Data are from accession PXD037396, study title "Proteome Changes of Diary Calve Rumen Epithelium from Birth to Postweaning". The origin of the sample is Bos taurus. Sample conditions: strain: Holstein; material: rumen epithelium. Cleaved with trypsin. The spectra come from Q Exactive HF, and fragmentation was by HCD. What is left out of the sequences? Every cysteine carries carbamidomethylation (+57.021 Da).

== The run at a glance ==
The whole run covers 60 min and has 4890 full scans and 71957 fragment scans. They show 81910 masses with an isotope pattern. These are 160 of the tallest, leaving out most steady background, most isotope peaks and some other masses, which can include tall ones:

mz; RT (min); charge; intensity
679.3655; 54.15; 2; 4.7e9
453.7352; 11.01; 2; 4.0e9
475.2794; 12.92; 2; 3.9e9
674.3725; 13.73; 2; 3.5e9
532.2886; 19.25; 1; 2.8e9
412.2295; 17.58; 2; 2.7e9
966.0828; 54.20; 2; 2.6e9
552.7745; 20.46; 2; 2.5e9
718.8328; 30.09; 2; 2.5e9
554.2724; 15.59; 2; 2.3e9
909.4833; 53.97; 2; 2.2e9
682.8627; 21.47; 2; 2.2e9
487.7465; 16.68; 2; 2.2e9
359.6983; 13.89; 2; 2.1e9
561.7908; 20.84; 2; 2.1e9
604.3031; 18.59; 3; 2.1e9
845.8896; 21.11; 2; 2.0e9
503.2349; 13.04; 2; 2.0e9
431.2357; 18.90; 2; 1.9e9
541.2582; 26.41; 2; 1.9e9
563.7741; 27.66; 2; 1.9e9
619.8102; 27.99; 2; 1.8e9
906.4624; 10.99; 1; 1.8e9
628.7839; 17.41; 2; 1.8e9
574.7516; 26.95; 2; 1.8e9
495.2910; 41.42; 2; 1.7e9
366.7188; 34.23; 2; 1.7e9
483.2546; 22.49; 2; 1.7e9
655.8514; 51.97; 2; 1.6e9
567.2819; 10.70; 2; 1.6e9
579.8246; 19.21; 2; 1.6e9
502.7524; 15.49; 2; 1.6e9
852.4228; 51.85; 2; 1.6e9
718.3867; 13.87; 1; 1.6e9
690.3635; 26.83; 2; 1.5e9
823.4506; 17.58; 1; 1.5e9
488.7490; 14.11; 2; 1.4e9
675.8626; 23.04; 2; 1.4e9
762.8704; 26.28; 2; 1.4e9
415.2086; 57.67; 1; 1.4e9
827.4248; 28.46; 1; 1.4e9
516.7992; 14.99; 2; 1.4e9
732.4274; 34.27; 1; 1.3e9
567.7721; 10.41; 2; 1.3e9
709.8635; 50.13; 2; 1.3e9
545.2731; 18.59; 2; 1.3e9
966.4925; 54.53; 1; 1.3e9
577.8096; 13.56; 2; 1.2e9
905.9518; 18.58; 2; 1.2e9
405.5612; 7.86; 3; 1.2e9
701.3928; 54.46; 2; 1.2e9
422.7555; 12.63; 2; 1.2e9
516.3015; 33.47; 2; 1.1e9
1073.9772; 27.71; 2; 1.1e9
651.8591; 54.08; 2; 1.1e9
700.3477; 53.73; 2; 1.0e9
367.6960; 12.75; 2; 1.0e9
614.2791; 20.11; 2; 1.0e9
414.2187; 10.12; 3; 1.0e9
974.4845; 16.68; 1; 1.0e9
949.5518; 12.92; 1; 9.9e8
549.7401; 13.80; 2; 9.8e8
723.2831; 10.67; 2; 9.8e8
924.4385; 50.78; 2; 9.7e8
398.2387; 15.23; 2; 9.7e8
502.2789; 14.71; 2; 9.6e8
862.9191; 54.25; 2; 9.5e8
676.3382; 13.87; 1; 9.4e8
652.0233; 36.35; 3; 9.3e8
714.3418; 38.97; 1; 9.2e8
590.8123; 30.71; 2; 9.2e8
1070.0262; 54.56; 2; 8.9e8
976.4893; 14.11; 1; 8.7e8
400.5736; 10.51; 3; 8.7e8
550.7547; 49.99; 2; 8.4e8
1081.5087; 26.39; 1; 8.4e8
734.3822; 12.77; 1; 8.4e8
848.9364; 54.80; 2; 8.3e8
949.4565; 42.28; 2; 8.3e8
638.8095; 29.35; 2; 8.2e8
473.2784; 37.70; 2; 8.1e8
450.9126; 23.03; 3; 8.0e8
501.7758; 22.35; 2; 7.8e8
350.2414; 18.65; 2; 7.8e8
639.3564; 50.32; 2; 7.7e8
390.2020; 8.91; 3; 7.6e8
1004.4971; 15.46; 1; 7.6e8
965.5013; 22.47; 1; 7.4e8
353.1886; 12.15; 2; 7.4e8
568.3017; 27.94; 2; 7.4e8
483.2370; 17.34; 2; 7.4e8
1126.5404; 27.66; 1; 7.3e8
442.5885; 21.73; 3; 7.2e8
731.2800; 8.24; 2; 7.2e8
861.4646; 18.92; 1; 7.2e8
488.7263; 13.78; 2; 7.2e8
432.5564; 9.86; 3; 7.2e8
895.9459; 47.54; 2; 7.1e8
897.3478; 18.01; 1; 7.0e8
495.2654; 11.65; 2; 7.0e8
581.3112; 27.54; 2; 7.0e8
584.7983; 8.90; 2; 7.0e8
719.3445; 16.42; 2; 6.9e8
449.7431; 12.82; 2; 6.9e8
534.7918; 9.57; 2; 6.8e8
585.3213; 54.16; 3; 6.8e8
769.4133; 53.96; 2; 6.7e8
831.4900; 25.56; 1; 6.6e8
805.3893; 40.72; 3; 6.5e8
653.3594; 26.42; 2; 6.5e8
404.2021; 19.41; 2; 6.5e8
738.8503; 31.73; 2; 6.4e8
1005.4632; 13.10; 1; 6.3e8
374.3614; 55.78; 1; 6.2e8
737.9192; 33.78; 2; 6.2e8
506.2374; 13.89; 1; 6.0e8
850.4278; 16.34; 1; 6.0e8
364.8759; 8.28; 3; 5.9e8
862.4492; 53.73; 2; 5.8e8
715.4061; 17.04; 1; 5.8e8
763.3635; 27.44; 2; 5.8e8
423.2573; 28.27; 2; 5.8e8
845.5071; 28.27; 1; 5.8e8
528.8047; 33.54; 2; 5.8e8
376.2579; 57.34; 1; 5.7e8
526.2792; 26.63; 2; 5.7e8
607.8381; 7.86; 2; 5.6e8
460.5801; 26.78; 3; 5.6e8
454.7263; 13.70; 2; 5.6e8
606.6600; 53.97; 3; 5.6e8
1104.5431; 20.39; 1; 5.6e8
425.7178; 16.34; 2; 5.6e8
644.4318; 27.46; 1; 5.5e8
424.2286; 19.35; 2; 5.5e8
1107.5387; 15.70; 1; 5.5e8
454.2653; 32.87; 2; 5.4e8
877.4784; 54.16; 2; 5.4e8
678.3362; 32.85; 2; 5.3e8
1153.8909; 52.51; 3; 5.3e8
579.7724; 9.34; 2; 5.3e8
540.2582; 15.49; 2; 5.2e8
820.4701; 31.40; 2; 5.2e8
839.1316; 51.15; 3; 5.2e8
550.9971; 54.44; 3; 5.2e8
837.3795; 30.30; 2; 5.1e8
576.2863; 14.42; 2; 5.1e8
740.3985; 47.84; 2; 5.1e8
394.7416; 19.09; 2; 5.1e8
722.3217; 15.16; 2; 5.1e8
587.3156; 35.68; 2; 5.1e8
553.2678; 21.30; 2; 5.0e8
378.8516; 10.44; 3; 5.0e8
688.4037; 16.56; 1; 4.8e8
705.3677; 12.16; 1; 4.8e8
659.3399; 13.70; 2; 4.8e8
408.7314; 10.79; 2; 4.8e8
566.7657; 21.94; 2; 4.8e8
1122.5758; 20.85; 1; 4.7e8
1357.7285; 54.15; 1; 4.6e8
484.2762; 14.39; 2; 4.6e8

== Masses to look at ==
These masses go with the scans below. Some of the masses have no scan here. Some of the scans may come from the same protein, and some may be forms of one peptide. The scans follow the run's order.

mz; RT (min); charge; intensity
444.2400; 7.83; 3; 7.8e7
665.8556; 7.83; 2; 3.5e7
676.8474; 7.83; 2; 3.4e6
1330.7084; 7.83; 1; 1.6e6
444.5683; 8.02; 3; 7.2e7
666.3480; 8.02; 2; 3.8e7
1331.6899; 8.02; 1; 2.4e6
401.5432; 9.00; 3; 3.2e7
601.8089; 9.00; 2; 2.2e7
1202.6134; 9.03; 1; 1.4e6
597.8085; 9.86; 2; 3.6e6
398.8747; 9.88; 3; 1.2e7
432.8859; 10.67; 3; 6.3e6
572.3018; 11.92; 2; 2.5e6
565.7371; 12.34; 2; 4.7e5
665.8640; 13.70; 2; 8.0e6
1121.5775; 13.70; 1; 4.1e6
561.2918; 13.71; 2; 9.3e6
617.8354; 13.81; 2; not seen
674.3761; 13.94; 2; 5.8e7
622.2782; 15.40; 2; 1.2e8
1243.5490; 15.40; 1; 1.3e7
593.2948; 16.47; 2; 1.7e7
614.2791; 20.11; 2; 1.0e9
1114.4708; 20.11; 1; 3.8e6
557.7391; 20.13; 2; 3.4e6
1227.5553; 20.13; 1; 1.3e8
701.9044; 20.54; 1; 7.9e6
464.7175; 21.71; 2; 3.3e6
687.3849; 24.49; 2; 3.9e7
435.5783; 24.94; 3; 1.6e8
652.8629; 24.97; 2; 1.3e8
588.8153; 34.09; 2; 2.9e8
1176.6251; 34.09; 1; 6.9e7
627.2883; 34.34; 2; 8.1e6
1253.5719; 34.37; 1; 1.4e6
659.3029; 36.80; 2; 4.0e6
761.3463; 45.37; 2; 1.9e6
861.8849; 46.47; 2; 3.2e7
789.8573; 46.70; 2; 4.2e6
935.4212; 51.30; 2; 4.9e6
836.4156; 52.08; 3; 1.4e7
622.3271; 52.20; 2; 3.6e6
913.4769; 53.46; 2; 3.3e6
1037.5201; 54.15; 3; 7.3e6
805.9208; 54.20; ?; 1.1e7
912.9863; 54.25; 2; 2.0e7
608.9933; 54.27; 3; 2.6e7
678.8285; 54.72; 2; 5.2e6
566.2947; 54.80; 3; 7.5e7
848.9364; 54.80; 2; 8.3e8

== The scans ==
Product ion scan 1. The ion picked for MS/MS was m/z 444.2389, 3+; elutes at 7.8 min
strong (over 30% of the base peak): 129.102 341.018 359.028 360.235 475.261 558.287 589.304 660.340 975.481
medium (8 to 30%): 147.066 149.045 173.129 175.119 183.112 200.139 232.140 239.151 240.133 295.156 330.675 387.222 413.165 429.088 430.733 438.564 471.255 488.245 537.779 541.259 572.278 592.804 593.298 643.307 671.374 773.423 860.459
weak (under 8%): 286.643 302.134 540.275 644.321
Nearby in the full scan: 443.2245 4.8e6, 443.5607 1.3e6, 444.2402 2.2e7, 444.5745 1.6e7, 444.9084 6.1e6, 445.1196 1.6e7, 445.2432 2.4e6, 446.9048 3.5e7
Ranked matches:
1) KQVDSLANDKGR 0.99
Protein: KRT4 protein (KRT4, A4IFP2)
Matched peaks: y1+ 175.119; y2+ 232.140; b2-H2O+ 239.151; b2-NH3+ 240.133; y5-NH3++ 286.643; y5++ 295.156; int(VDS) 302.134; y6++ 330.675; y3+ 360.235; y8++ 430.733; parent-NH3+++ 438.564; b4+ 471.255; y4+ 475.261; y9++ 488.245; y10++ 537.779; b5-H2O+ 540.275; b5-NH3+ 541.259; b5+ 558.287; y5-NH3+ 572.278; y5+ 589.304; y11-H2O++ 592.804; y11-NH3++ 593.298; y6-NH3+ 643.307; y6+ 660.340; b6+ 671.374; y7+ 773.423; y8+ 860.459; y9+ 975.481

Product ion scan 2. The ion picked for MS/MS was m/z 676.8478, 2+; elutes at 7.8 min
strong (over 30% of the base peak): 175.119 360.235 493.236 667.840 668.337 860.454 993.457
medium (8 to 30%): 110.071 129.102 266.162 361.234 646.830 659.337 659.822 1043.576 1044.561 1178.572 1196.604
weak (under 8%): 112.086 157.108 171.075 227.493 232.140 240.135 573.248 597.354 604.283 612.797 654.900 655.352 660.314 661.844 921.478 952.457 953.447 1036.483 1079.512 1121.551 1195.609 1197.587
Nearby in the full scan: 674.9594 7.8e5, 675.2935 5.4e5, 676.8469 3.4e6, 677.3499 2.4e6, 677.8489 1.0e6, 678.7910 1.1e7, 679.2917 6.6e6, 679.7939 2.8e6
Ranked matches:
1) KQVDSLANDKGR + a sodium ion in place of a proton (+21.982 Da) (site open) 0.40
Protein: KRT4 protein (KRT4, A4IFP2), if the peptide is right
Matched peaks: immonium R-NH3 112.086; y1-H2O+ 157.108; y1+ 175.119; y2+ 232.140; b2-NH3+ 240.135; y3+ 360.235; b4+ 493.236; y11-NH3++ 604.283; y11++ 612.797; parent-H2O++ 667.840; parent-NH3++ 668.337; y8+ 860.454; b9+ 993.457; y10-NH3+ 1079.512; b10+ 1121.551; b11+ 1178.572

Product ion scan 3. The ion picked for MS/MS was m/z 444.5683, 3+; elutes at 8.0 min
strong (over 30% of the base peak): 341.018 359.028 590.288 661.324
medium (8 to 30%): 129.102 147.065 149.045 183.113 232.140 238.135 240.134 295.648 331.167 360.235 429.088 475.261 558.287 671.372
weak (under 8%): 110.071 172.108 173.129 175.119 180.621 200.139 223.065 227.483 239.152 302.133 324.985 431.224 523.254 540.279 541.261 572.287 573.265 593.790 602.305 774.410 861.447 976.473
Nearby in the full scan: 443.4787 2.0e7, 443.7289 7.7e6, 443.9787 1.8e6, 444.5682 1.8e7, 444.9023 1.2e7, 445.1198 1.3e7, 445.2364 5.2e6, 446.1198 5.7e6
Relative to scan 1, the neutral mass is about 0.99 Da heavier. Recurring here: that scan's b5+, b6+, y1+, y2+, y3+ and y4+. Moved by the same mass, divided by the ion's charge: scan 1's y5+ to 590.288, y5++ to 295.648, y6+ to 661.324, y6++ to 331.167, y7+ to 774.410.
Ranked matches:
1) KQVDSLAN[Deamidated]DKGR 0.99
Protein: KRT4 protein (KRT4, A4IFP2)
Matched peaks: y3-NH3++ 172.108; y1+ 175.119; y3++ 180.621; y2+ 232.140; y4++ 238.135; b2-H2O+ 239.152; b2-NH3+ 240.134; y5++ 295.648; int(VDS) 302.133; y6++ 331.167; y3+ 360.235; y8++ 431.224; y4+ 475.261; b5-H2O+ 540.279; b5-NH3+ 541.261; b5+ 558.287; y5-NH3+ 573.265; y5+ 590.288; y11-NH3++ 593.790; y11++ 602.305; y6+ 661.324; b6+ 671.372; y7+ 774.410; y8+ 861.447; y9+ 976.473

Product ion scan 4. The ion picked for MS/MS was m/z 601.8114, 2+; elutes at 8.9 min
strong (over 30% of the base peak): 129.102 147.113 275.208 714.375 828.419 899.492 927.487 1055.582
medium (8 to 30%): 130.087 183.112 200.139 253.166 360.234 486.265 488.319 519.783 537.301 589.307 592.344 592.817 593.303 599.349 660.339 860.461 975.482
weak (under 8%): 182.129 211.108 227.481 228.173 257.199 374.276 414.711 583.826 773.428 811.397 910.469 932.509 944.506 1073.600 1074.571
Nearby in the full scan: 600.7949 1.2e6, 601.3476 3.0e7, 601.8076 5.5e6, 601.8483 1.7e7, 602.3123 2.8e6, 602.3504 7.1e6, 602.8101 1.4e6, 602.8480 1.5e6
Compared with scan 1, the neutral mass is about 128.09 Da lighter. Recurring here: that scan's y3+, y5+, y6+, y7+, y8+ and y9+.
Ranked matches:
1) QVDSLANDKGR 0.99
Protein: KRT4 protein (KRT4, A4IFP2)
Matched peaks: a2+ 200.139; b2-NH3+ 211.108; y3+ 360.234; y5+ 589.307; parent-NH3++ 593.303; y6+ 660.339; y7+ 773.428; y8+ 860.461; y9+ 975.482; y10+ 1074.571

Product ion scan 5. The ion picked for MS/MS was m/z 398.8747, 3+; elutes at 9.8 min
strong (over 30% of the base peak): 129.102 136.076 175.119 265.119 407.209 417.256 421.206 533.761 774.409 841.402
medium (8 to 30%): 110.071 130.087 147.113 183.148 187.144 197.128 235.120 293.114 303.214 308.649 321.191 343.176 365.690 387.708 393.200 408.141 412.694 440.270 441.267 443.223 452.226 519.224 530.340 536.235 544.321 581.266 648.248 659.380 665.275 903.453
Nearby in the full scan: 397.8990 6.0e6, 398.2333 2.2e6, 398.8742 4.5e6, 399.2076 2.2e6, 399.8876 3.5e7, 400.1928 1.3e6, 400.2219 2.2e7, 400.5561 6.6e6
Ranked matches:
1) KYEDEINKR 0.99
Protein: KRT4 protein (KRT4, A4IFP2) (or a close relative)
Matched peaks: immonium Y 136.076; y1+ 175.119; int(YE-CO) 265.119; int(YE) 293.114; y2+ 303.214; y5-H2O++ 321.191; y6++ 387.708; parent-NH3+++ 393.200; int(YED) 408.141; y3+ 417.256; b3+ 421.206; y7-H2O++ 443.223; y7++ 452.226; y4+ 530.340; y8++ 533.761; b4+ 536.235; b5-NH3+ 648.248; y5+ 659.380; b5+ 665.275; y6+ 774.409; y7+ 903.453

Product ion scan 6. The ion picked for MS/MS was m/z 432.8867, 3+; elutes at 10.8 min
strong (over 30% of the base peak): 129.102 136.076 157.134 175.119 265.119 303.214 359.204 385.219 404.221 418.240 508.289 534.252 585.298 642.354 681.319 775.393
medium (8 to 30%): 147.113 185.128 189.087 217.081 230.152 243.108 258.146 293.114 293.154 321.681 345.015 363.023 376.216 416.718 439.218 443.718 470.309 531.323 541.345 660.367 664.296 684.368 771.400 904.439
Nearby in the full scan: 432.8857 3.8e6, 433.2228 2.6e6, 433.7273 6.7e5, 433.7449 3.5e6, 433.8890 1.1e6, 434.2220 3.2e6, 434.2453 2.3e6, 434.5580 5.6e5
Ranked matches:
1) TKYEDEIN[Deamidated]KR 0.99
Protein: KRT4 protein (KRT4, A4IFP2)
Matched peaks: immonium Y 136.076; y1+ 175.119; b2+ 230.152; y2+ 303.214; y5-H2O++ 321.681; y3+ 418.240; y7-H2O++ 443.718; y4+ 531.323; y8++ 534.252; y5-H2O+ 642.354; y5+ 660.367; y6+ 775.393; y7+ 904.439

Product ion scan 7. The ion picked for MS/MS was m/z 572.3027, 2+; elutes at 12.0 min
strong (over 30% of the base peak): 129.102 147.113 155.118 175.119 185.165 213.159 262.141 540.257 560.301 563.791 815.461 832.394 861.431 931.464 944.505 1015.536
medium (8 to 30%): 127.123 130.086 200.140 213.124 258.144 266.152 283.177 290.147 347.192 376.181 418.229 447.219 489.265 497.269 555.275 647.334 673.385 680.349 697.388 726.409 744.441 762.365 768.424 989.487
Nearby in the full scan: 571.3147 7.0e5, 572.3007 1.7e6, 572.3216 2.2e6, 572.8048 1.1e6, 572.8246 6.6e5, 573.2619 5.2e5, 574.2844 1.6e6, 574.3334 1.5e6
Ranked matches:
1) [Delta:H(2)C(2)]-KQVDSLANDK 0.90
Protein: KRT4 protein (KRT4, A4IFP2)
Matched peaks: a1+ 127.123; y1-H2O+ 129.102; y1-NH3+ 130.086; y1+ 147.113; b1+ 155.118; y2+ 262.141; b2-NH3+ 266.152; b2+ 283.177; y3+ 376.181; y4+ 447.219; b4+ 497.269; y5+ 560.301; parent-NH3++ 563.791; y6+ 647.334; b6+ 697.388; y7+ 762.365; b7+ 768.424; y8+ 861.431; y9+ 989.487

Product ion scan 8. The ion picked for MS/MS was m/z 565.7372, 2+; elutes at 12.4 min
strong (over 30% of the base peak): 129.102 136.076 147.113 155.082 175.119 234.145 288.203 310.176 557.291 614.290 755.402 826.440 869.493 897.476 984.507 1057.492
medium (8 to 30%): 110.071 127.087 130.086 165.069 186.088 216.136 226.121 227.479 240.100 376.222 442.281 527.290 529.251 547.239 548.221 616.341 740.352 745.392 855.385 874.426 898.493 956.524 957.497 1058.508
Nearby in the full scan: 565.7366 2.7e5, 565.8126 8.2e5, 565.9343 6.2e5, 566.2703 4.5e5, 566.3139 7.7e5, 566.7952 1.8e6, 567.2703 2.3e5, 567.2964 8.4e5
Ranked matches:
1) M[Oxidation]QDSVEDYK 0.80
Protein: KRT4 protein (KRT4, A4IFP2), if the peptide is right
Matched peaks: y1-H2O+ 129.102; y1-NH3+ 130.086; immonium Y 136.076; y1+ 147.113; y2+ 310.176; y6+ 740.352; y7+ 855.385

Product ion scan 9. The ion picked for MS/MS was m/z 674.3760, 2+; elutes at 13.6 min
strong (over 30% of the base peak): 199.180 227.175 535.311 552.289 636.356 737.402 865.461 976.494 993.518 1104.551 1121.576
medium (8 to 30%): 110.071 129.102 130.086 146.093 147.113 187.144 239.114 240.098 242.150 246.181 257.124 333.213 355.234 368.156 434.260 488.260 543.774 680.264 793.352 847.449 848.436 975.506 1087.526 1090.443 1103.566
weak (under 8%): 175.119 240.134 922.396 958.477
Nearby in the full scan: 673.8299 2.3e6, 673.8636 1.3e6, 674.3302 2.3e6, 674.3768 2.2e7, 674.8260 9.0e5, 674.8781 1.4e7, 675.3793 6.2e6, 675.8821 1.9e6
Ranked matches:
1) LLQQQTTTTSVK 0.99
Protein: KRT4 protein (KRT4, A4IFP2)
Matched peaks: y1-H2O+ 129.102; y1-NH3+ 130.086; y1+ 147.113; a2+ 199.180; b2+ 227.175; int(LQ) 242.150; y2+ 246.181; int(QQ) 257.124; y3+ 333.213; b3+ 355.234; y4+ 434.260; y9-H2O++ 488.260; y5+ 535.311; y10-H2O++ 552.289; y6+ 636.356; y7+ 737.402; y8-H2O+ 847.449; y8-NH3+ 848.436; y8+ 865.461; y9-H2O+ 975.506; y9-NH3+ 976.494; y9+ 993.518; y10-H2O+ 1103.566; y10-NH3+ 1104.551; y10+ 1121.576

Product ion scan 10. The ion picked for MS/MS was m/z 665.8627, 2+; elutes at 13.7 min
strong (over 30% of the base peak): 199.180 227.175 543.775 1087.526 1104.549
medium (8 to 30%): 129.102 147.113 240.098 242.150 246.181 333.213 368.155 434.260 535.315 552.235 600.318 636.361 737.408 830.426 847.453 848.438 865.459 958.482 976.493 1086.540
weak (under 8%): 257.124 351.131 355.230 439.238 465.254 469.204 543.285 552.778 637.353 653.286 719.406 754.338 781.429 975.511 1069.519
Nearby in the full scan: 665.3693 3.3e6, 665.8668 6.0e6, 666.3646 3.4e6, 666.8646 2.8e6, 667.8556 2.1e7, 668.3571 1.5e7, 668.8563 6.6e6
Against scan 9, the neutral mass is about 17.03 Da lighter. The peaks in common include that scan's y1+, y2+, y3+, y4+, y5+, y6+, y7+ and y8+. Shifted by that mass: scan 9's y9+ to 976.493, y10+ to 1104.549.
Ranked matches:
1) LLQQ[Ammonia-loss]QTTTTSVK 0.60
2) LLQQQ[Ammonia-loss]TTTTSVK 0.10
The site of the modification is ambiguous.
Protein: KRT4 protein (KRT4, A4IFP2), if the peptide is right
Matched peaks for the first candidate: y1-H2O+ 129.102; y1+ 147.113; a2+ 199.180; b2+ 227.175; int(QQ[Ammonia-loss]) 240.098; int(LQ) 242.150; y2+ 246.181; y3+ 333.213; b3+ 355.230; int(QQ[Ammonia-loss]Q) 368.155; y4+ 434.260; int(QQ[Ammonia-loss]QT) 469.204; y5+ 535.315; y10-H2O++ 543.775; y10++ 552.778; y11-H2O++ 600.318; y6+ 636.361; y7-H2O+ 719.406; y7+ 737.408; y8-H2O+ 847.453; y8-NH3+ 848.438; y8+ 865.459; y9-H2O+ 958.482; y9+ 976.493; y10-H2O+ 1086.540; y10-NH3+ 1087.526; y10+ 1104.549

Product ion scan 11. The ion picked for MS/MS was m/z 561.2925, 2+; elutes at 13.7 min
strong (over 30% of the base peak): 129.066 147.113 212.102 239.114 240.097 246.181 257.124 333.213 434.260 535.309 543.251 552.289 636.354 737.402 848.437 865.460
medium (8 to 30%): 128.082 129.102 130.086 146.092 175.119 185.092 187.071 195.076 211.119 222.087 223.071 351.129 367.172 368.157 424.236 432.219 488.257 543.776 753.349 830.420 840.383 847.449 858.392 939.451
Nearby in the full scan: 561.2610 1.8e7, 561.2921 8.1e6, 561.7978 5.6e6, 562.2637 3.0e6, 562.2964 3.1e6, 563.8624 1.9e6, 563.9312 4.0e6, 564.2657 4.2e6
Relative to scan 9, this peptide measures about 226.17 Da lighter. Recurring here: that scan's y1+, y2+, y3+, y4+, y5+, y6+, y7+ and y8+.
Ranked matches:
1) QQQTTTTSVK 0.99
Protein: KRT4 protein (KRT4, A4IFP2)
Matched peaks: y1-H2O+ 129.102; y1-NH3+ 130.086; y1+ 147.113; b2-H2O+ 239.114; b2-NH3+ 240.097; y2+ 246.181; b2+ 257.124; y3+ 333.213; b3-H2O+ 367.172; b3-NH3+ 368.157; y4+ 434.260; y9-H2O++ 488.257; y5+ 535.309; parent-H2O++ 552.289; y6+ 636.354; y7+ 737.402; y8-H2O+ 847.449; y8-NH3+ 848.437; b8-H2O+ 858.392; y8+ 865.460

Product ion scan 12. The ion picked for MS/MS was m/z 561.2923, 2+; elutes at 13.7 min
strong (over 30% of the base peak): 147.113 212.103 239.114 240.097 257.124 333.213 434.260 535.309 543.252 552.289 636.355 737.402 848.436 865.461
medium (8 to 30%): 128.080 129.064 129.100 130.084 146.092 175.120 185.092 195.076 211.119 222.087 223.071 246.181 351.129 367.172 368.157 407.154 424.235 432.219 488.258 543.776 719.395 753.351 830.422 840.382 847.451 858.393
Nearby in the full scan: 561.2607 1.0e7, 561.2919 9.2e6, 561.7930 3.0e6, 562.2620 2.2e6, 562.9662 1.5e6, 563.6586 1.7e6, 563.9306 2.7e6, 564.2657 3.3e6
The same precursor as scan 11 and at about the same time. The peaks in common include that scan's y1+, y2+, y3+, y4+, y5+, y6+, y7+ and y8+.
Ranked matches:
1) QQQTTTTSVK 0.99
Protein: KRT4 protein (KRT4, A4IFP2)
Matched peaks: y1-NH3+ 130.084; y1+ 147.113; b2-H2O+ 239.114; b2-NH3+ 240.097; y2+ 246.181; b2+ 257.124; y3+ 333.213; b3-H2O+ 367.172; b3-NH3+ 368.157; y4+ 434.260; y9-H2O++ 488.258; y5+ 535.309; parent-H2O++ 552.289; y6+ 636.355; y7-H2O+ 719.395; y7+ 737.402; y8-H2O+ 847.451; y8-NH3+ 848.436; b8-H2O+ 858.393; y8+ 865.461

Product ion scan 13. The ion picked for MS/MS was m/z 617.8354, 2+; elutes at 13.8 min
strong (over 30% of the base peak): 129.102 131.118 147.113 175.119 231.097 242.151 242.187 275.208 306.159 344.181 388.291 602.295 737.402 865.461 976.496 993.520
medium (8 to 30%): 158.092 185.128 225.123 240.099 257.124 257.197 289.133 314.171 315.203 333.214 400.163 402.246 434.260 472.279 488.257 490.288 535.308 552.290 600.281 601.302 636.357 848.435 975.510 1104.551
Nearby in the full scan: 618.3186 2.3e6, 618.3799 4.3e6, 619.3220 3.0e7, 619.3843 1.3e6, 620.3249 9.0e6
Compared with scan 9, this peptide measures about 113.08 Da lighter. The peaks in common include that scan's y1+, y3+, y4+, y5+, y6+, y7+, y8+ and y9+. Shifted by that mass: that scan's b3+ to 242.151 (b2+ here).
Ranked matches:
1) LQQQTTTTSVK 0.99
Protein: KRT4 protein (KRT4, A4IFP2)
Matched peaks: y1-H2O+ 129.102; y1+ 147.113; b2-NH3+ 225.123; b2+ 242.151; y3-H2O+ 315.203; y3+ 333.214; y4+ 434.260; y9-H2O++ 488.257; y5+ 535.308; y10-H2O++ 552.290; y6+ 636.357; y7+ 737.402; y8-NH3+ 848.435; y8+ 865.461; y9-H2O+ 975.510; y9-NH3+ 976.496; y9+ 993.520; y10-NH3+ 1104.551

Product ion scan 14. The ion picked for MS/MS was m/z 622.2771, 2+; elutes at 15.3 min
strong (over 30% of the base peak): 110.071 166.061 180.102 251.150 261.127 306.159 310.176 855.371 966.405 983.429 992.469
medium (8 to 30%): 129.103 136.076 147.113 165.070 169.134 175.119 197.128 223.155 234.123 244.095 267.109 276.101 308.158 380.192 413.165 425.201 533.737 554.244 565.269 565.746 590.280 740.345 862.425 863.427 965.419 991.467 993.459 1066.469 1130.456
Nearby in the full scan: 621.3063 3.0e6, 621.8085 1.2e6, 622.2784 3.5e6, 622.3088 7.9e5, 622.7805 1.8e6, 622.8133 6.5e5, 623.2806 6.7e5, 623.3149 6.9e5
Ranked matches:
1) IM[Oxidation]QDSVEDYK 0.99
Protein: KRT4 protein (KRT4, A4IFP2)
Matched peaks: y1-H2O+ 129.103; immonium Y 136.076; y1+ 147.113; b2-CH4SO+ 197.128; b2+ 261.127; y2+ 310.176; y3+ 425.201; y9-CH4SO++ 533.737; y4+ 554.244; y9++ 565.746; parent-CH4SO++ 590.280; y6+ 740.345; y7+ 855.371; y8-H2O+ 965.419; y8-NH3+ 966.405; y8+ 983.429; y9-CH4SO+ 1066.469; y9+ 1130.456

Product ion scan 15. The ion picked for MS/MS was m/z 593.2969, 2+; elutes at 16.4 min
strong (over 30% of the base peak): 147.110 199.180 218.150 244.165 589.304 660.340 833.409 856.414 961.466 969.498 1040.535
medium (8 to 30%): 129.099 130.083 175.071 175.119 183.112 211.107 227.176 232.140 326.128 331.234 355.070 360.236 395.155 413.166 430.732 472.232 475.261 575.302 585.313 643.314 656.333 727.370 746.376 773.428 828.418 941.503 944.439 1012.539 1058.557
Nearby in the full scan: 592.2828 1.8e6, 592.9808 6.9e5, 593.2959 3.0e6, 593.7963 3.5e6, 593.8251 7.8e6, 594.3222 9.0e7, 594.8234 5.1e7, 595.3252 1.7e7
Relative to scan 4, this peptide measures about 17.03 Da lighter. Recurring here: scan 4's y3+, y5+, y6+ and y7+.
Ranked matches:
1) [Gln->pyro-Glu]-QVDSLANDKGR 0.99
Protein: KRT4 protein (KRT4, A4IFP2)
Matched peaks: y1+ 175.119; a2+ 183.112; b2+ 211.107; y2+ 232.140; y3+ 360.236; b4-H2O+ 395.155; b4+ 413.166; y8++ 430.732; y4+ 475.261; y5+ 589.304; y6-NH3+ 643.314; y6+ 660.340; y7+ 773.428

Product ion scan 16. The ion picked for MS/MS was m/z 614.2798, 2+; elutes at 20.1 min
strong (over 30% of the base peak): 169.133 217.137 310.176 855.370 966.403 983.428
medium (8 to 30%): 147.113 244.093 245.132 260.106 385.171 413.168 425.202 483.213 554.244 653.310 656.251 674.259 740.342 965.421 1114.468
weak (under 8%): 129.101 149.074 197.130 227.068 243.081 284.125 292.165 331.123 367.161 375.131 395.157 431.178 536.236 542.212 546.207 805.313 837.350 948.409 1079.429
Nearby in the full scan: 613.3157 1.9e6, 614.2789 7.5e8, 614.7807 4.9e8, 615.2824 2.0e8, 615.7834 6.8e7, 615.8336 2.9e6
Relative to scan 14, the neutral mass is about 15.99 Da lighter. The peaks in common include that scan's y1+, y2+, y3+, y4+, y6+, y7+ and y8+. Moved by the same mass: scan 14's b2+ to 245.132, y9+ to 1114.468.
Ranked matches:
1) IMQDSVEDYK 0.99
Protein: KRT4 protein (KRT4, A4IFP2)
Matched peaks: y1-H2O+ 129.101; y1+ 147.113; a2+ 217.137; int(QD) 244.093; b2+ 245.132; int(MQ) 260.106; y2-H2O+ 292.165; y2+ 310.176; int(QDS) 331.123; int(MQD) 375.131; y3+ 425.202; int(DSVE) 431.178; y8-H2O++ 483.213; y4-H2O+ 536.236; y4+ 554.244; y5+ 653.310; y6+ 740.342; y7+ 855.370; y8-H2O+ 965.421; y8-NH3+ 966.403; y8+ 983.428; y9+ 1114.468

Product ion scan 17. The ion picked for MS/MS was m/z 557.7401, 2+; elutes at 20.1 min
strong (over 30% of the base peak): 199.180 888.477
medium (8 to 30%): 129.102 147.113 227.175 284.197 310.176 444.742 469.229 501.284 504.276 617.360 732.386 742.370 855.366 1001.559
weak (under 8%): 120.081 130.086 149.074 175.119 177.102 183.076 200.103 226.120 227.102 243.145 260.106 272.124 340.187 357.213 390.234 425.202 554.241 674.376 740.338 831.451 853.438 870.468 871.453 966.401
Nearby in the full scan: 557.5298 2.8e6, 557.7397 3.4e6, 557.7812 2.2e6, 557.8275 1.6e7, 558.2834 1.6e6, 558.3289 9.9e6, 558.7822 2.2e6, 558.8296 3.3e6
Relative to scan 16, the neutral mass is about 113.08 Da lighter. The two peak together, so the shorter may have broken off the longer in the ion source. Recurring here: that scan's y1+, y2+, y3+, y4+, y6+ and y7+.
Ranked matches:
1) MQDSVEDYK 0.90
Protein: KRT4 protein (KRT4, A4IFP2)
Matched peaks: y1-H2O+ 129.102; y1-NH3+ 130.086; y1+ 147.113; b2+ 260.106; y2+ 310.176; y3+ 425.202; y4+ 554.241; y6+ 740.338; y7+ 855.366; y8-NH3+ 966.401

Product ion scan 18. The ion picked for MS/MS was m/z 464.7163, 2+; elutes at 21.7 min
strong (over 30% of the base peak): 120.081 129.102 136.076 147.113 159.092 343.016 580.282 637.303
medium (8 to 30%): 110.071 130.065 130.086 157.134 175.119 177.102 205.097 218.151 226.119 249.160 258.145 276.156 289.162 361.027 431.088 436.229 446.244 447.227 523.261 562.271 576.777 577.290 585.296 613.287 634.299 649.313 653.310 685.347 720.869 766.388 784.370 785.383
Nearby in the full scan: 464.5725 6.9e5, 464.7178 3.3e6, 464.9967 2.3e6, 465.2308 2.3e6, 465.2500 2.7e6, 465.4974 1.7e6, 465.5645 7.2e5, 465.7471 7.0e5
Ranked matches:
1) SGFGGSFGGR 0.99
Protein: KRT4 protein (KRT4, A4IFP2)
Matched peaks: immonium F 120.081; y1+ 175.119; y3+ 289.162; y4+ 436.229; y5+ 523.261; y6-H2O+ 562.271; y6+ 580.282; y7+ 637.303; y8+ 784.370

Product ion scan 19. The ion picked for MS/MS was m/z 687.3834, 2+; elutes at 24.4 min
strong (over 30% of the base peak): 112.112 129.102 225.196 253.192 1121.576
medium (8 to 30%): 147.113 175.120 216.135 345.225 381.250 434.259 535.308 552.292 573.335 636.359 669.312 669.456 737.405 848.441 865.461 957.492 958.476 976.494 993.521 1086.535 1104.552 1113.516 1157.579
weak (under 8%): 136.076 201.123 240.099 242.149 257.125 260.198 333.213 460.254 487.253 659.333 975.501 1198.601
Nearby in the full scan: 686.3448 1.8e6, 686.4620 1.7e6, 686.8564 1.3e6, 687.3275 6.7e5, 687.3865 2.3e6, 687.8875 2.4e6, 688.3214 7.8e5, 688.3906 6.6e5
Relative to scan 9, this peptide measures about 26.01 Da heavier. The peaks in common include scan 9's y3+, y4+, y5+, y6+, y7+, y8+, y9+ and y10+. Shifted by that mass: scan 9's b2+ to 253.192, b3+ to 381.250.
Ranked matches:
1) [Delta:H(2)C(2)]-LLQQQTTTTSVK 0.80
Protein: KRT4 protein (KRT4, A4IFP2), if the peptide is right
Matched peaks: a1+ 112.112; y1-H2O+ 129.102; y1+ 147.113; a2+ 225.196; int(LQ) 242.149; b2+ 253.192; int(QQ) 257.125; y3+ 333.213; b3+ 381.250; y4+ 434.259; y5+ 535.308; y10-H2O++ 552.292; y6+ 636.359; y7+ 737.405; y8-NH3+ 848.441; y8+ 865.461; y9-H2O+ 975.501; y9-NH3+ 976.494; y9+ 993.521; y10-NH3+ 1104.552; y10+ 1121.576

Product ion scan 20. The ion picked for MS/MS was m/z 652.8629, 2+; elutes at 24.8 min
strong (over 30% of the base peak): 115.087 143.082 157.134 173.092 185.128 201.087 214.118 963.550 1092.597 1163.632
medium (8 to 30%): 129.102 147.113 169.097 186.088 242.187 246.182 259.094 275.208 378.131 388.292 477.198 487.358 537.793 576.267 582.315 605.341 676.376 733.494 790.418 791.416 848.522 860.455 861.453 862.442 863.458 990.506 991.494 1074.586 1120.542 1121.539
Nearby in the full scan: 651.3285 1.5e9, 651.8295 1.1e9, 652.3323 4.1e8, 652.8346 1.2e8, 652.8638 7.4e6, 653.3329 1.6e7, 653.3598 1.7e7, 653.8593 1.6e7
Ranked matches:
1) AAAENDFVVLKK 0.99
Protein: KRT4 protein (KRT4, A4IFP2)
Matched peaks: a2+ 115.087; y1-H2O+ 129.102; b2+ 143.082; y1+ 147.113; b3+ 214.118; y2+ 275.208; y3+ 388.292; y4+ 487.358; y9-NH3++ 537.793; y6+ 733.494; y7+ 848.522; y9-NH3+ 1074.586

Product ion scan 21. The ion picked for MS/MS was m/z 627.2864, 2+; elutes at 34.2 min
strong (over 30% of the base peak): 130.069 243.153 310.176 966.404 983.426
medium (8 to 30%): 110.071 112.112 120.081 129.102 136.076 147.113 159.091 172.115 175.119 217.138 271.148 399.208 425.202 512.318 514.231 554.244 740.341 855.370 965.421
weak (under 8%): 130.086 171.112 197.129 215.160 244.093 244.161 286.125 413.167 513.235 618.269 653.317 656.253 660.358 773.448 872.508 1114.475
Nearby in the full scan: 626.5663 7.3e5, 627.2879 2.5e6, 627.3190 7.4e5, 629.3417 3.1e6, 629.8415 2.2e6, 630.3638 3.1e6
Against scan 16, the neutral mass is about 26.01 Da heavier. The peaks in common include scan 16's y2+, y3+, y4+, y5+, y6+, y7+, y8+ and y9+. Moved by the same mass: that scan's b2+ to 271.148.
Ranked matches:
1) [Delta:H(2)C(2)]-IMQDSVEDYK 0.85
Protein: KRT4 protein (KRT4, A4IFP2)
Matched peaks: a1+ 112.112; y1-H2O+ 129.102; y1-NH3+ 130.086; immonium Y 136.076; y1+ 147.113; a2+ 243.153; int(QD) 244.093; b2+ 271.148; y2+ 310.176; b3+ 399.208; y3+ 425.202; b4+ 514.231; y4+ 554.244; y5+ 653.317; y6+ 740.341; y7+ 855.370; y8-H2O+ 965.421; y8-NH3+ 966.404; y8+ 983.426; y9+ 1114.475

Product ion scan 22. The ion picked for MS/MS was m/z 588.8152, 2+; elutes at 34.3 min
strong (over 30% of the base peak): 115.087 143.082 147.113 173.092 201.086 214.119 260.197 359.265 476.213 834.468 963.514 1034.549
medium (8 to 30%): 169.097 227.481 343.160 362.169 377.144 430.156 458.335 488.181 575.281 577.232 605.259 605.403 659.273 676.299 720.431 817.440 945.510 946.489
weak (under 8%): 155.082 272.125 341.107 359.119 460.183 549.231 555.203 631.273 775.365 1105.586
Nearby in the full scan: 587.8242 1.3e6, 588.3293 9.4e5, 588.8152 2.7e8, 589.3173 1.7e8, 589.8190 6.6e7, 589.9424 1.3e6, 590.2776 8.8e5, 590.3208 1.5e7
Relative to scan 20, this peptide measures about 128.10 Da lighter. Shared peaks include scan 20's b2+, b3+ and y1+. Moved by the same mass: scan 20's y3+ to 260.197 (y2+ here), y4+ to 359.265 (y3+ here), y6+ to 605.403 (y5+ here), y7+ to 720.431 (y6+ here).
Ranked matches:
1) AAAENDFVVLK 0.99
Protein: KRT4 protein (KRT4, A4IFP2)
Matched peaks: a2+ 115.087; b2+ 143.082; y1+ 147.113; int(AE-CO) 173.092; int(AE) 201.086; b3+ 214.119; y2+ 260.197; int(AAE) 272.125; int(END-H2O) 341.107; b4+ 343.160; int(END) 359.119; y3+ 359.265; int(DFV) 362.169; int(NDF) 377.144; int(AEND) 430.156; y4+ 458.335; int(NDFV) 476.213; b6-NH3+ 555.203; y5+ 605.403; y6+ 720.431; y7-NH3+ 817.440; y7+ 834.468; y8-H2O+ 945.510; y8-NH3+ 946.489; y8+ 963.514; y9+ 1034.549; y10+ 1105.586

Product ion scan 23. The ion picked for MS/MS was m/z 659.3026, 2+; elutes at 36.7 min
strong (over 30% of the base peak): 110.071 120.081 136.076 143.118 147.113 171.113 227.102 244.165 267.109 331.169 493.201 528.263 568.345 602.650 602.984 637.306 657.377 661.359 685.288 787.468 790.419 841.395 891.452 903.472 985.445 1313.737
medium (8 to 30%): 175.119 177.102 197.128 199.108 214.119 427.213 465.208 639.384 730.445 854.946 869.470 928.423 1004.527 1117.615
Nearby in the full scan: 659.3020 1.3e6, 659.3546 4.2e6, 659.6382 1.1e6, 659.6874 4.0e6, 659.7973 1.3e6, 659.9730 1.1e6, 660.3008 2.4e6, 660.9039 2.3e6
Ranked matches:
1) AGGFGSGFGGSFGGR 0.90
Protein: KRT4 protein (KRT4, A4IFP2)
Matched peaks: immonium F 120.081; y1+ 175.119; y7+ 637.306; y9+ 841.395; y10+ 928.423; y11+ 985.445

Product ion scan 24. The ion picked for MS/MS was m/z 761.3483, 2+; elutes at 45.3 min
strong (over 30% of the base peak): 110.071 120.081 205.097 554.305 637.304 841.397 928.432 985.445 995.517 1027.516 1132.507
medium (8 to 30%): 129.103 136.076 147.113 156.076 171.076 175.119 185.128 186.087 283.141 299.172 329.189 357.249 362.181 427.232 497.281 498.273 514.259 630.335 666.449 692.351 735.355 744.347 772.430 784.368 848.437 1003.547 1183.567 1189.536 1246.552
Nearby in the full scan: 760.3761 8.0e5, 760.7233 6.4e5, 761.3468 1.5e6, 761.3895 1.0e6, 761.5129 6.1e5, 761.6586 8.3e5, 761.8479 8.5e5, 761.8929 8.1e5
Against scan 23, this peptide measures about 204.09 Da heavier. Recurring here: scan 23's y1+, y7+, y9+, y10+ and y11+.
Ranked matches:
1) FGAGGFGSGFGGSFGGR 0.99
Protein: KRT4 protein (KRT4, A4IFP2)
Matched peaks: immonium F 120.081; y1+ 175.119; int(GAG) 186.087; b2+ 205.097; y7+ 637.304; y8+ 784.368; y9+ 841.397; y10+ 928.432; y11+ 985.445; y12+ 1132.507; y13+ 1189.536; y14+ 1246.552

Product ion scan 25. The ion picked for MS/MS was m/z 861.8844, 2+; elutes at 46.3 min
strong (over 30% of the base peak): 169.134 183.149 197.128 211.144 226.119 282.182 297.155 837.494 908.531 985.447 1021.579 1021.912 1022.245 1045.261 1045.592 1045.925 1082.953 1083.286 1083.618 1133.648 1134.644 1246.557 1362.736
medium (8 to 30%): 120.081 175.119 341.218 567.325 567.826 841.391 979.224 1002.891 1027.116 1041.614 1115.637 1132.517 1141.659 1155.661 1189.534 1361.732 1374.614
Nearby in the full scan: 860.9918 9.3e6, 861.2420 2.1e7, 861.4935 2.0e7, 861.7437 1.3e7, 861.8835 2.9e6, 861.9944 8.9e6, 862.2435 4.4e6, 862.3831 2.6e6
Against scan 24, this peptide measures about 201.07 Da heavier. Shared peaks include that scan's y1+, y9+, y11+, y12+, y13+ and y14+.
Ranked matches:
1) GSGFGAGGFGSGFGGSFGGR 0.90
Protein: KRT4 protein (KRT4, A4IFP2)
Matched peaks: immonium F 120.081; y1+ 175.119; y9+ 841.391; y11+ 985.447; y12+ 1132.517; y13+ 1189.534; y14+ 1246.557; y16+ 1374.614

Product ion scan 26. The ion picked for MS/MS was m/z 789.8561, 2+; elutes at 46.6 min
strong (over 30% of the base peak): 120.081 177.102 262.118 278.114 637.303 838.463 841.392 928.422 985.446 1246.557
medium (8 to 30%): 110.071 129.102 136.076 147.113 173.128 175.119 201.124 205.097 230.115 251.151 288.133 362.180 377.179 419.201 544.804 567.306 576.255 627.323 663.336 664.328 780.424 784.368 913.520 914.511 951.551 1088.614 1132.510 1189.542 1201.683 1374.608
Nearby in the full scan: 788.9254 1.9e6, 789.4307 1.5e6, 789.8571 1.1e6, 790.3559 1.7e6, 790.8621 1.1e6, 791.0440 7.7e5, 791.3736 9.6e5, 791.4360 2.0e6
Compared with scan 24, the neutral mass is about 57.02 Da heavier. Shared peaks include scan 24's y7+, y8+, y9+, y10+, y11+, y12+, y13+ and y14+. Shifted by that mass: scan 24's b2+ to 262.118 (b3+ here).
Ranked matches:
1) GFGAGGFGSGFGGSFGGR 0.99
Protein: KRT4 protein (KRT4, A4IFP2)
Matched peaks: immonium F 120.081; y1+ 175.119; a2+ 177.102; b2+ 205.097; b3+ 262.118; y4-NH3+ 419.201; b7-H2O+ 576.255; y7+ 637.303; y8+ 784.368; y9+ 841.392; y10+ 928.422; y11+ 985.446; y12+ 1132.510; y13+ 1189.542; y14+ 1246.557; y16+ 1374.608

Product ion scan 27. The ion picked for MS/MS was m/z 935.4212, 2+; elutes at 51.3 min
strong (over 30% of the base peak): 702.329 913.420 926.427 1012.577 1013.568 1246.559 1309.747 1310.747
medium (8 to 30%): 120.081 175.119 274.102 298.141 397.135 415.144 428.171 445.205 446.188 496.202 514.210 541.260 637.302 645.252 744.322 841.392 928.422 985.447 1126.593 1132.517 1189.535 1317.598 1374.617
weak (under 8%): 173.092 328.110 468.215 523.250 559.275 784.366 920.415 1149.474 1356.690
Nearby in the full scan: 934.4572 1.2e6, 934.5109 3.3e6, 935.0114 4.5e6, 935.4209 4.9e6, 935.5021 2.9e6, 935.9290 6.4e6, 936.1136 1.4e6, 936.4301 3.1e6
Against scan 25, the neutral mass is about 147.07 Da heavier. The peaks in common include that scan's y1+, y9+, y11+, y12+, y13+, y14+ and y16+.
Ranked matches:
1) FGSGFGAGGFGSGFGGSFGGR 0.99
Protein: KRT4 protein (KRT4, A4IFP2)
Matched peaks: immonium F 120.081; y1+ 175.119; y7+ 637.302; y8+ 784.366; y9+ 841.392; y10+ 928.422; y11+ 985.447; y12+ 1132.517; y13+ 1189.535; y14+ 1246.559; y15+ 1317.598; y16+ 1374.617

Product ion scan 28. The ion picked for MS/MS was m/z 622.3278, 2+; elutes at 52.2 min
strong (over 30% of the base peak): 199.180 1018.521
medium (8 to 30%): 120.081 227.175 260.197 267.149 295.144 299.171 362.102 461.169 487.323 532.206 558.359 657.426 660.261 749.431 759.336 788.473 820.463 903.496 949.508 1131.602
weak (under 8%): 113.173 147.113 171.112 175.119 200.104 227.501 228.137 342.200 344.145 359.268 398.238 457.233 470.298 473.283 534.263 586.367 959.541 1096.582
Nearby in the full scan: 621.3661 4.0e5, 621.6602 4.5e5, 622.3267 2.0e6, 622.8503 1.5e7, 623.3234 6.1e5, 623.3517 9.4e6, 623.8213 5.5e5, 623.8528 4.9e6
Ranked matches:
1) FFEAYINALR 0.99
Protein: KRT4 protein (KRT4, A4IFP2)
Matched peaks: immonium F 120.081; y1+ 175.119; a2+ 267.149; b2+ 295.144; int(INA) 299.171; y4+ 473.283; y5+ 586.367; y6+ 749.431; y7+ 820.463; y8+ 949.508; y9+ 1096.582

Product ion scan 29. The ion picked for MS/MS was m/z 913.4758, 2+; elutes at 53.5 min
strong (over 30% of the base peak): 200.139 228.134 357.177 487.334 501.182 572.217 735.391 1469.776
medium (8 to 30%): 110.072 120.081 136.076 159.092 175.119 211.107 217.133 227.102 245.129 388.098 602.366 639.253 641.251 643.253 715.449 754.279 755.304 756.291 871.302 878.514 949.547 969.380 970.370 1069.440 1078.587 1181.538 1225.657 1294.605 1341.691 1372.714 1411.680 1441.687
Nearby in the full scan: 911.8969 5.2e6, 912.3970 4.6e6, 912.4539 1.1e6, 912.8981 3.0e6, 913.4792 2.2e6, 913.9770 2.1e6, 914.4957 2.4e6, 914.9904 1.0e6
Ranked matches:
1) NLEPFFEAYIN[Deamidated]ALRK 0.98
Protein: KRT4 protein (KRT4, A4IFP2)
Matched peaks: immonium F 120.081; immonium Y 136.076; a2+ 200.139; b2-NH3+ 211.107; int(PF-CO) 217.133; int(EP) 227.102; b2+ 228.134; int(PF) 245.129; b3+ 357.177; y4+ 487.334; y5+ 602.366; y6+ 715.449; y12++ 735.391; y7+ 878.514; y8+ 949.547; y9+ 1078.587; y10+ 1225.657; y11+ 1372.714; y12+ 1469.776

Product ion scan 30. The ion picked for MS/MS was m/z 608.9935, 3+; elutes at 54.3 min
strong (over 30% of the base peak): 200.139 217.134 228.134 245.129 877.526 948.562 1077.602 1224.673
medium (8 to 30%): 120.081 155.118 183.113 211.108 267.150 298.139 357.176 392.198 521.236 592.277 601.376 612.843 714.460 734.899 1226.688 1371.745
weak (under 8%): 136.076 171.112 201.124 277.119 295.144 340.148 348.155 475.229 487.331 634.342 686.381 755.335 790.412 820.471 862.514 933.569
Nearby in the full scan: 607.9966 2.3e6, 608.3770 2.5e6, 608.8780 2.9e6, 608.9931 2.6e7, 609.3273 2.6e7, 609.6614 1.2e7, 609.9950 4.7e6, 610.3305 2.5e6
Relative to scan 29, this peptide measures about 0.98 Da lighter. Shared peaks include that scan's b2+, b3+ and y4+. Moved by the same mass: scan 29's y5+ to 601.376, y6+ to 714.460, y7+ to 877.526, y8+ to 948.562, y9+ to 1077.602.
Ranked matches:
1) NLEPFFEAYINALRK 0.99
Protein: KRT4 protein (KRT4, A4IFP2)
Matched peaks: immonium F 120.081; immonium Y 136.076; a2+ 200.139; b2-NH3+ 211.108; int(PF-CO) 217.134; b2+ 228.134; int(PF) 245.129; int(FF-CO) 267.150; int(FE) 277.119; int(FF) 295.144; b3-NH3+ 340.148; int(FEA) 348.155; b3+ 357.176; int(PFF) 392.198; y4+ 487.331; int(EPFF) 521.236; int(PFFEA) 592.277; y5+ 601.376; y10++ 612.843; y11++ 686.381; y6+ 714.460; y12++ 734.899; int(PFFEAY) 755.335; y13-H2O++ 790.412; y7+ 877.526; y8+ 948.562; y9+ 1077.602; y10+ 1224.673; y11+ 1371.745

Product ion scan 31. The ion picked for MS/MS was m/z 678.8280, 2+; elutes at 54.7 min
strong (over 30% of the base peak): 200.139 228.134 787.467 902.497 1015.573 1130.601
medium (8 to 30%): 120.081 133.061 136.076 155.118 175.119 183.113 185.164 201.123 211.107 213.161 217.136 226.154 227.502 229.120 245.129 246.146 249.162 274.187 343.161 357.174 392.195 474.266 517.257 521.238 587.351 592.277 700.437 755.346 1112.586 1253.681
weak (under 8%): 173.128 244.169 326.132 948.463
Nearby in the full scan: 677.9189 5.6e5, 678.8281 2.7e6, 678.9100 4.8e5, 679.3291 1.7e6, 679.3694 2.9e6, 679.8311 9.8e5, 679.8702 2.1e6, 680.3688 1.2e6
Relative to scan 30, the neutral mass is about 468.32 Da lighter. The peaks in common include scan 30's b2+ and b3+. Moved by the same mass: that scan's y5+ to 133.061 (y1+ here), y6+ to 246.146 (y2+ here).
Ranked matches:
1) NLEPFFEAYIN 0.99
Protein: KRT4 protein (KRT4, A4IFP2)
Matched peaks: immonium F 120.081; y1+ 133.061; immonium Y 136.076; a2+ 200.139; b2-NH3+ 211.107; b2+ 228.134; y2-NH3+ 229.120; y2+ 246.146; b3+ 357.174; int(PFF) 392.195; int(EPFF) 521.238; int(PFFEA) 592.277; b8+ 948.463

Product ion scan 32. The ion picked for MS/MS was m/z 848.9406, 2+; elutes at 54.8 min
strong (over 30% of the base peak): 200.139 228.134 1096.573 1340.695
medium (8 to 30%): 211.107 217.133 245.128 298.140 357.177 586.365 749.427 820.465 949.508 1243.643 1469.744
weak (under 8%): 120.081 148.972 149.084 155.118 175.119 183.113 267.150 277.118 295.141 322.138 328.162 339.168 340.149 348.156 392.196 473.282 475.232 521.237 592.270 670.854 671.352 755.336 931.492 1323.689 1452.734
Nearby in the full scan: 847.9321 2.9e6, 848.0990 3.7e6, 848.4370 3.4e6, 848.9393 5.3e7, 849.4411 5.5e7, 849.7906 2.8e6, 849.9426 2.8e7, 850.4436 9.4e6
Relative to scan 30, the neutral mass is about 128.09 Da lighter. The peaks in common include that scan's b2+ and b3+. Moved by the same mass: scan 30's y5+ to 473.282 (y4+ here), y6+ to 586.365 (y5+ here), y7+ to 749.427 (y6+ here), y8+ to 820.465 (y7+ here), y9+ to 949.508 (y8+ here).
Ranked matches:
1) NLEPFFEAYINALR 0.99
Protein: KRT4 protein (KRT4, A4IFP2)
Matched peaks: immonium F 120.081; y1+ 175.119; a2+ 200.139; b2-NH3+ 211.107; int(PF-CO) 217.133; b2+ 228.134; int(PF) 245.128; int(FF-CO) 267.150; int(FE) 277.118; int(FF) 295.141; b3-H2O+ 339.168; b3-NH3+ 340.149; int(FEA) 348.156; b3+ 357.177; int(PFF) 392.196; y4+ 473.282; int(EPFF) 521.237; y5+ 586.365; y11++ 670.854; y11++ isotope 671.352; y6+ 749.427; int(PFFEAY) 755.336; y7+ 820.465; y8-H2O+ 931.492; y8+ 949.508; y9+ 1096.573; y10+ 1243.643; y11+ 1340.695; y12+ 1469.744

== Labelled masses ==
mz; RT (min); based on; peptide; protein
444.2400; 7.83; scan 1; KQVDSLANDKGR; KRT4
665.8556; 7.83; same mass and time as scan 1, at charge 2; KQVDSLANDKGR; KRT4
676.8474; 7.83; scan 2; KQVDSLANDKGR plus a sodium ion in place of a proton (+21.982 Da), site not determined (only a guess); KRT4, if the peptide is right
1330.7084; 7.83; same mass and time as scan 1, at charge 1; KQVDSLANDKGR; KRT4
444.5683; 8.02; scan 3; KQVDSLAN[Deamidated]DKGR; KRT4
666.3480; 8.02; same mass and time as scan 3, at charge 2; KQVDSLAN[Deamidated]DKGR; KRT4
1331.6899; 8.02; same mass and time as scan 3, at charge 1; KQVDSLAN[Deamidated]DKGR; KRT4
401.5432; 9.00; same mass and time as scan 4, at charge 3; QVDSLANDKGR; KRT4
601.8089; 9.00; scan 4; QVDSLANDKGR; KRT4
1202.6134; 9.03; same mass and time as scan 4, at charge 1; QVDSLANDKGR; KRT4
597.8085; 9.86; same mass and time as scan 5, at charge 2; KYEDEINKR; KRT4 (or a close relative)
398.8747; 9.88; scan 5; KYEDEINKR; KRT4 (or a close relative)
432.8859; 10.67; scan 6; TKYEDEIN[Deamidated]KR; KRT4
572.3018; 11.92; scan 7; [Delta:H(2)C(2)]-KQVDSLANDK; KRT4
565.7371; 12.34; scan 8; M[Oxidation]QDSVEDYK (uncertain); KRT4, if the peptide is right
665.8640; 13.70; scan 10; LLQQ[Ammonia-loss]QTTTTSVK (uncertain); KRT4, if the peptide is right
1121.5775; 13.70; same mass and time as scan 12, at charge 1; QQQTTTTSVK; KRT4
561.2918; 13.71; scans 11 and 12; QQQTTTTSVK; KRT4
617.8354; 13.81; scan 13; LQQQTTTTSVK; KRT4
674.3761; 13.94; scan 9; LLQQQTTTTSVK; KRT4
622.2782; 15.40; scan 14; IM[Oxidation]QDSVEDYK; KRT4
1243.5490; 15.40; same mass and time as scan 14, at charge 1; IM[Oxidation]QDSVEDYK; KRT4
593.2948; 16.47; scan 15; [Gln->pyro-Glu]-QVDSLANDKGR; KRT4
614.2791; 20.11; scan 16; IMQDSVEDYK; KRT4
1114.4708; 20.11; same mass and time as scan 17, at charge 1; MQDSVEDYK; KRT4
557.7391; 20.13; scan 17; MQDSVEDYK; KRT4
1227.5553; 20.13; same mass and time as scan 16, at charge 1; IMQDSVEDYK; KRT4
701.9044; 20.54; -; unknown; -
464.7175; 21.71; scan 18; SGFGGSFGGR; KRT4
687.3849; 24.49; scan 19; [Delta:H(2)C(2)]-LLQQQTTTTSVK (uncertain); KRT4, if the peptide is right
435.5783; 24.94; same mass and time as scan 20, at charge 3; AAAENDFVVLKK; KRT4
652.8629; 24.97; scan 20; AAAENDFVVLKK; KRT4
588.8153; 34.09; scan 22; AAAENDFVVLK; KRT4
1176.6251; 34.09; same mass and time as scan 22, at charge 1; AAAENDFVVLK; KRT4
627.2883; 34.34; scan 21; [Delta:H(2)C(2)]-IMQDSVEDYK; KRT4
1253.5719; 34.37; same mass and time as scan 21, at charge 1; [Delta:H(2)C(2)]-IMQDSVEDYK; KRT4
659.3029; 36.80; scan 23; AGGFGSGFGGSFGGR; KRT4
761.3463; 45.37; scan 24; FGAGGFGSGFGGSFGGR; KRT4
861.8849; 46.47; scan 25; GSGFGAGGFGSGFGGSFGGR; KRT4
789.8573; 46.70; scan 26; GFGAGGFGSGFGGSFGGR; KRT4
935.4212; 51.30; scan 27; FGSGFGAGGFGSGFGGSFGGR; KRT4
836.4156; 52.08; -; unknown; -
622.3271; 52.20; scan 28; FFEAYINALR; KRT4
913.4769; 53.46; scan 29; NLEPFFEAYIN[Deamidated]ALRK; KRT4
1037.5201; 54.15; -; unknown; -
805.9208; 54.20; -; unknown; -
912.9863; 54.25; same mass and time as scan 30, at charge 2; NLEPFFEAYINALRK; KRT4
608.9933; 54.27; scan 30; NLEPFFEAYINALRK; KRT4
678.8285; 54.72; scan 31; NLEPFFEAYIN; KRT4
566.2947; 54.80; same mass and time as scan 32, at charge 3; NLEPFFEAYINALR; KRT4
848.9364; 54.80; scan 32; NLEPFFEAYINALR; KRT4

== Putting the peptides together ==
- Scans 1, 3, 4, 5, 6, 7, 9, 11, 12, 13, 14, 15, 16, 17, 18, 20, 21, 22, 23, 24, 25, 26, 27, 28, 29, 30, 31 and 32: 22 peptides of KRT4 protein (KRT4, A4IFP2). These scans cover residues 86-106, 181-218 and 225-256 of its 549 residues. 1 of the peptides could also come from a close relative. Scans 2, 8, 10 and 19 may belong here too.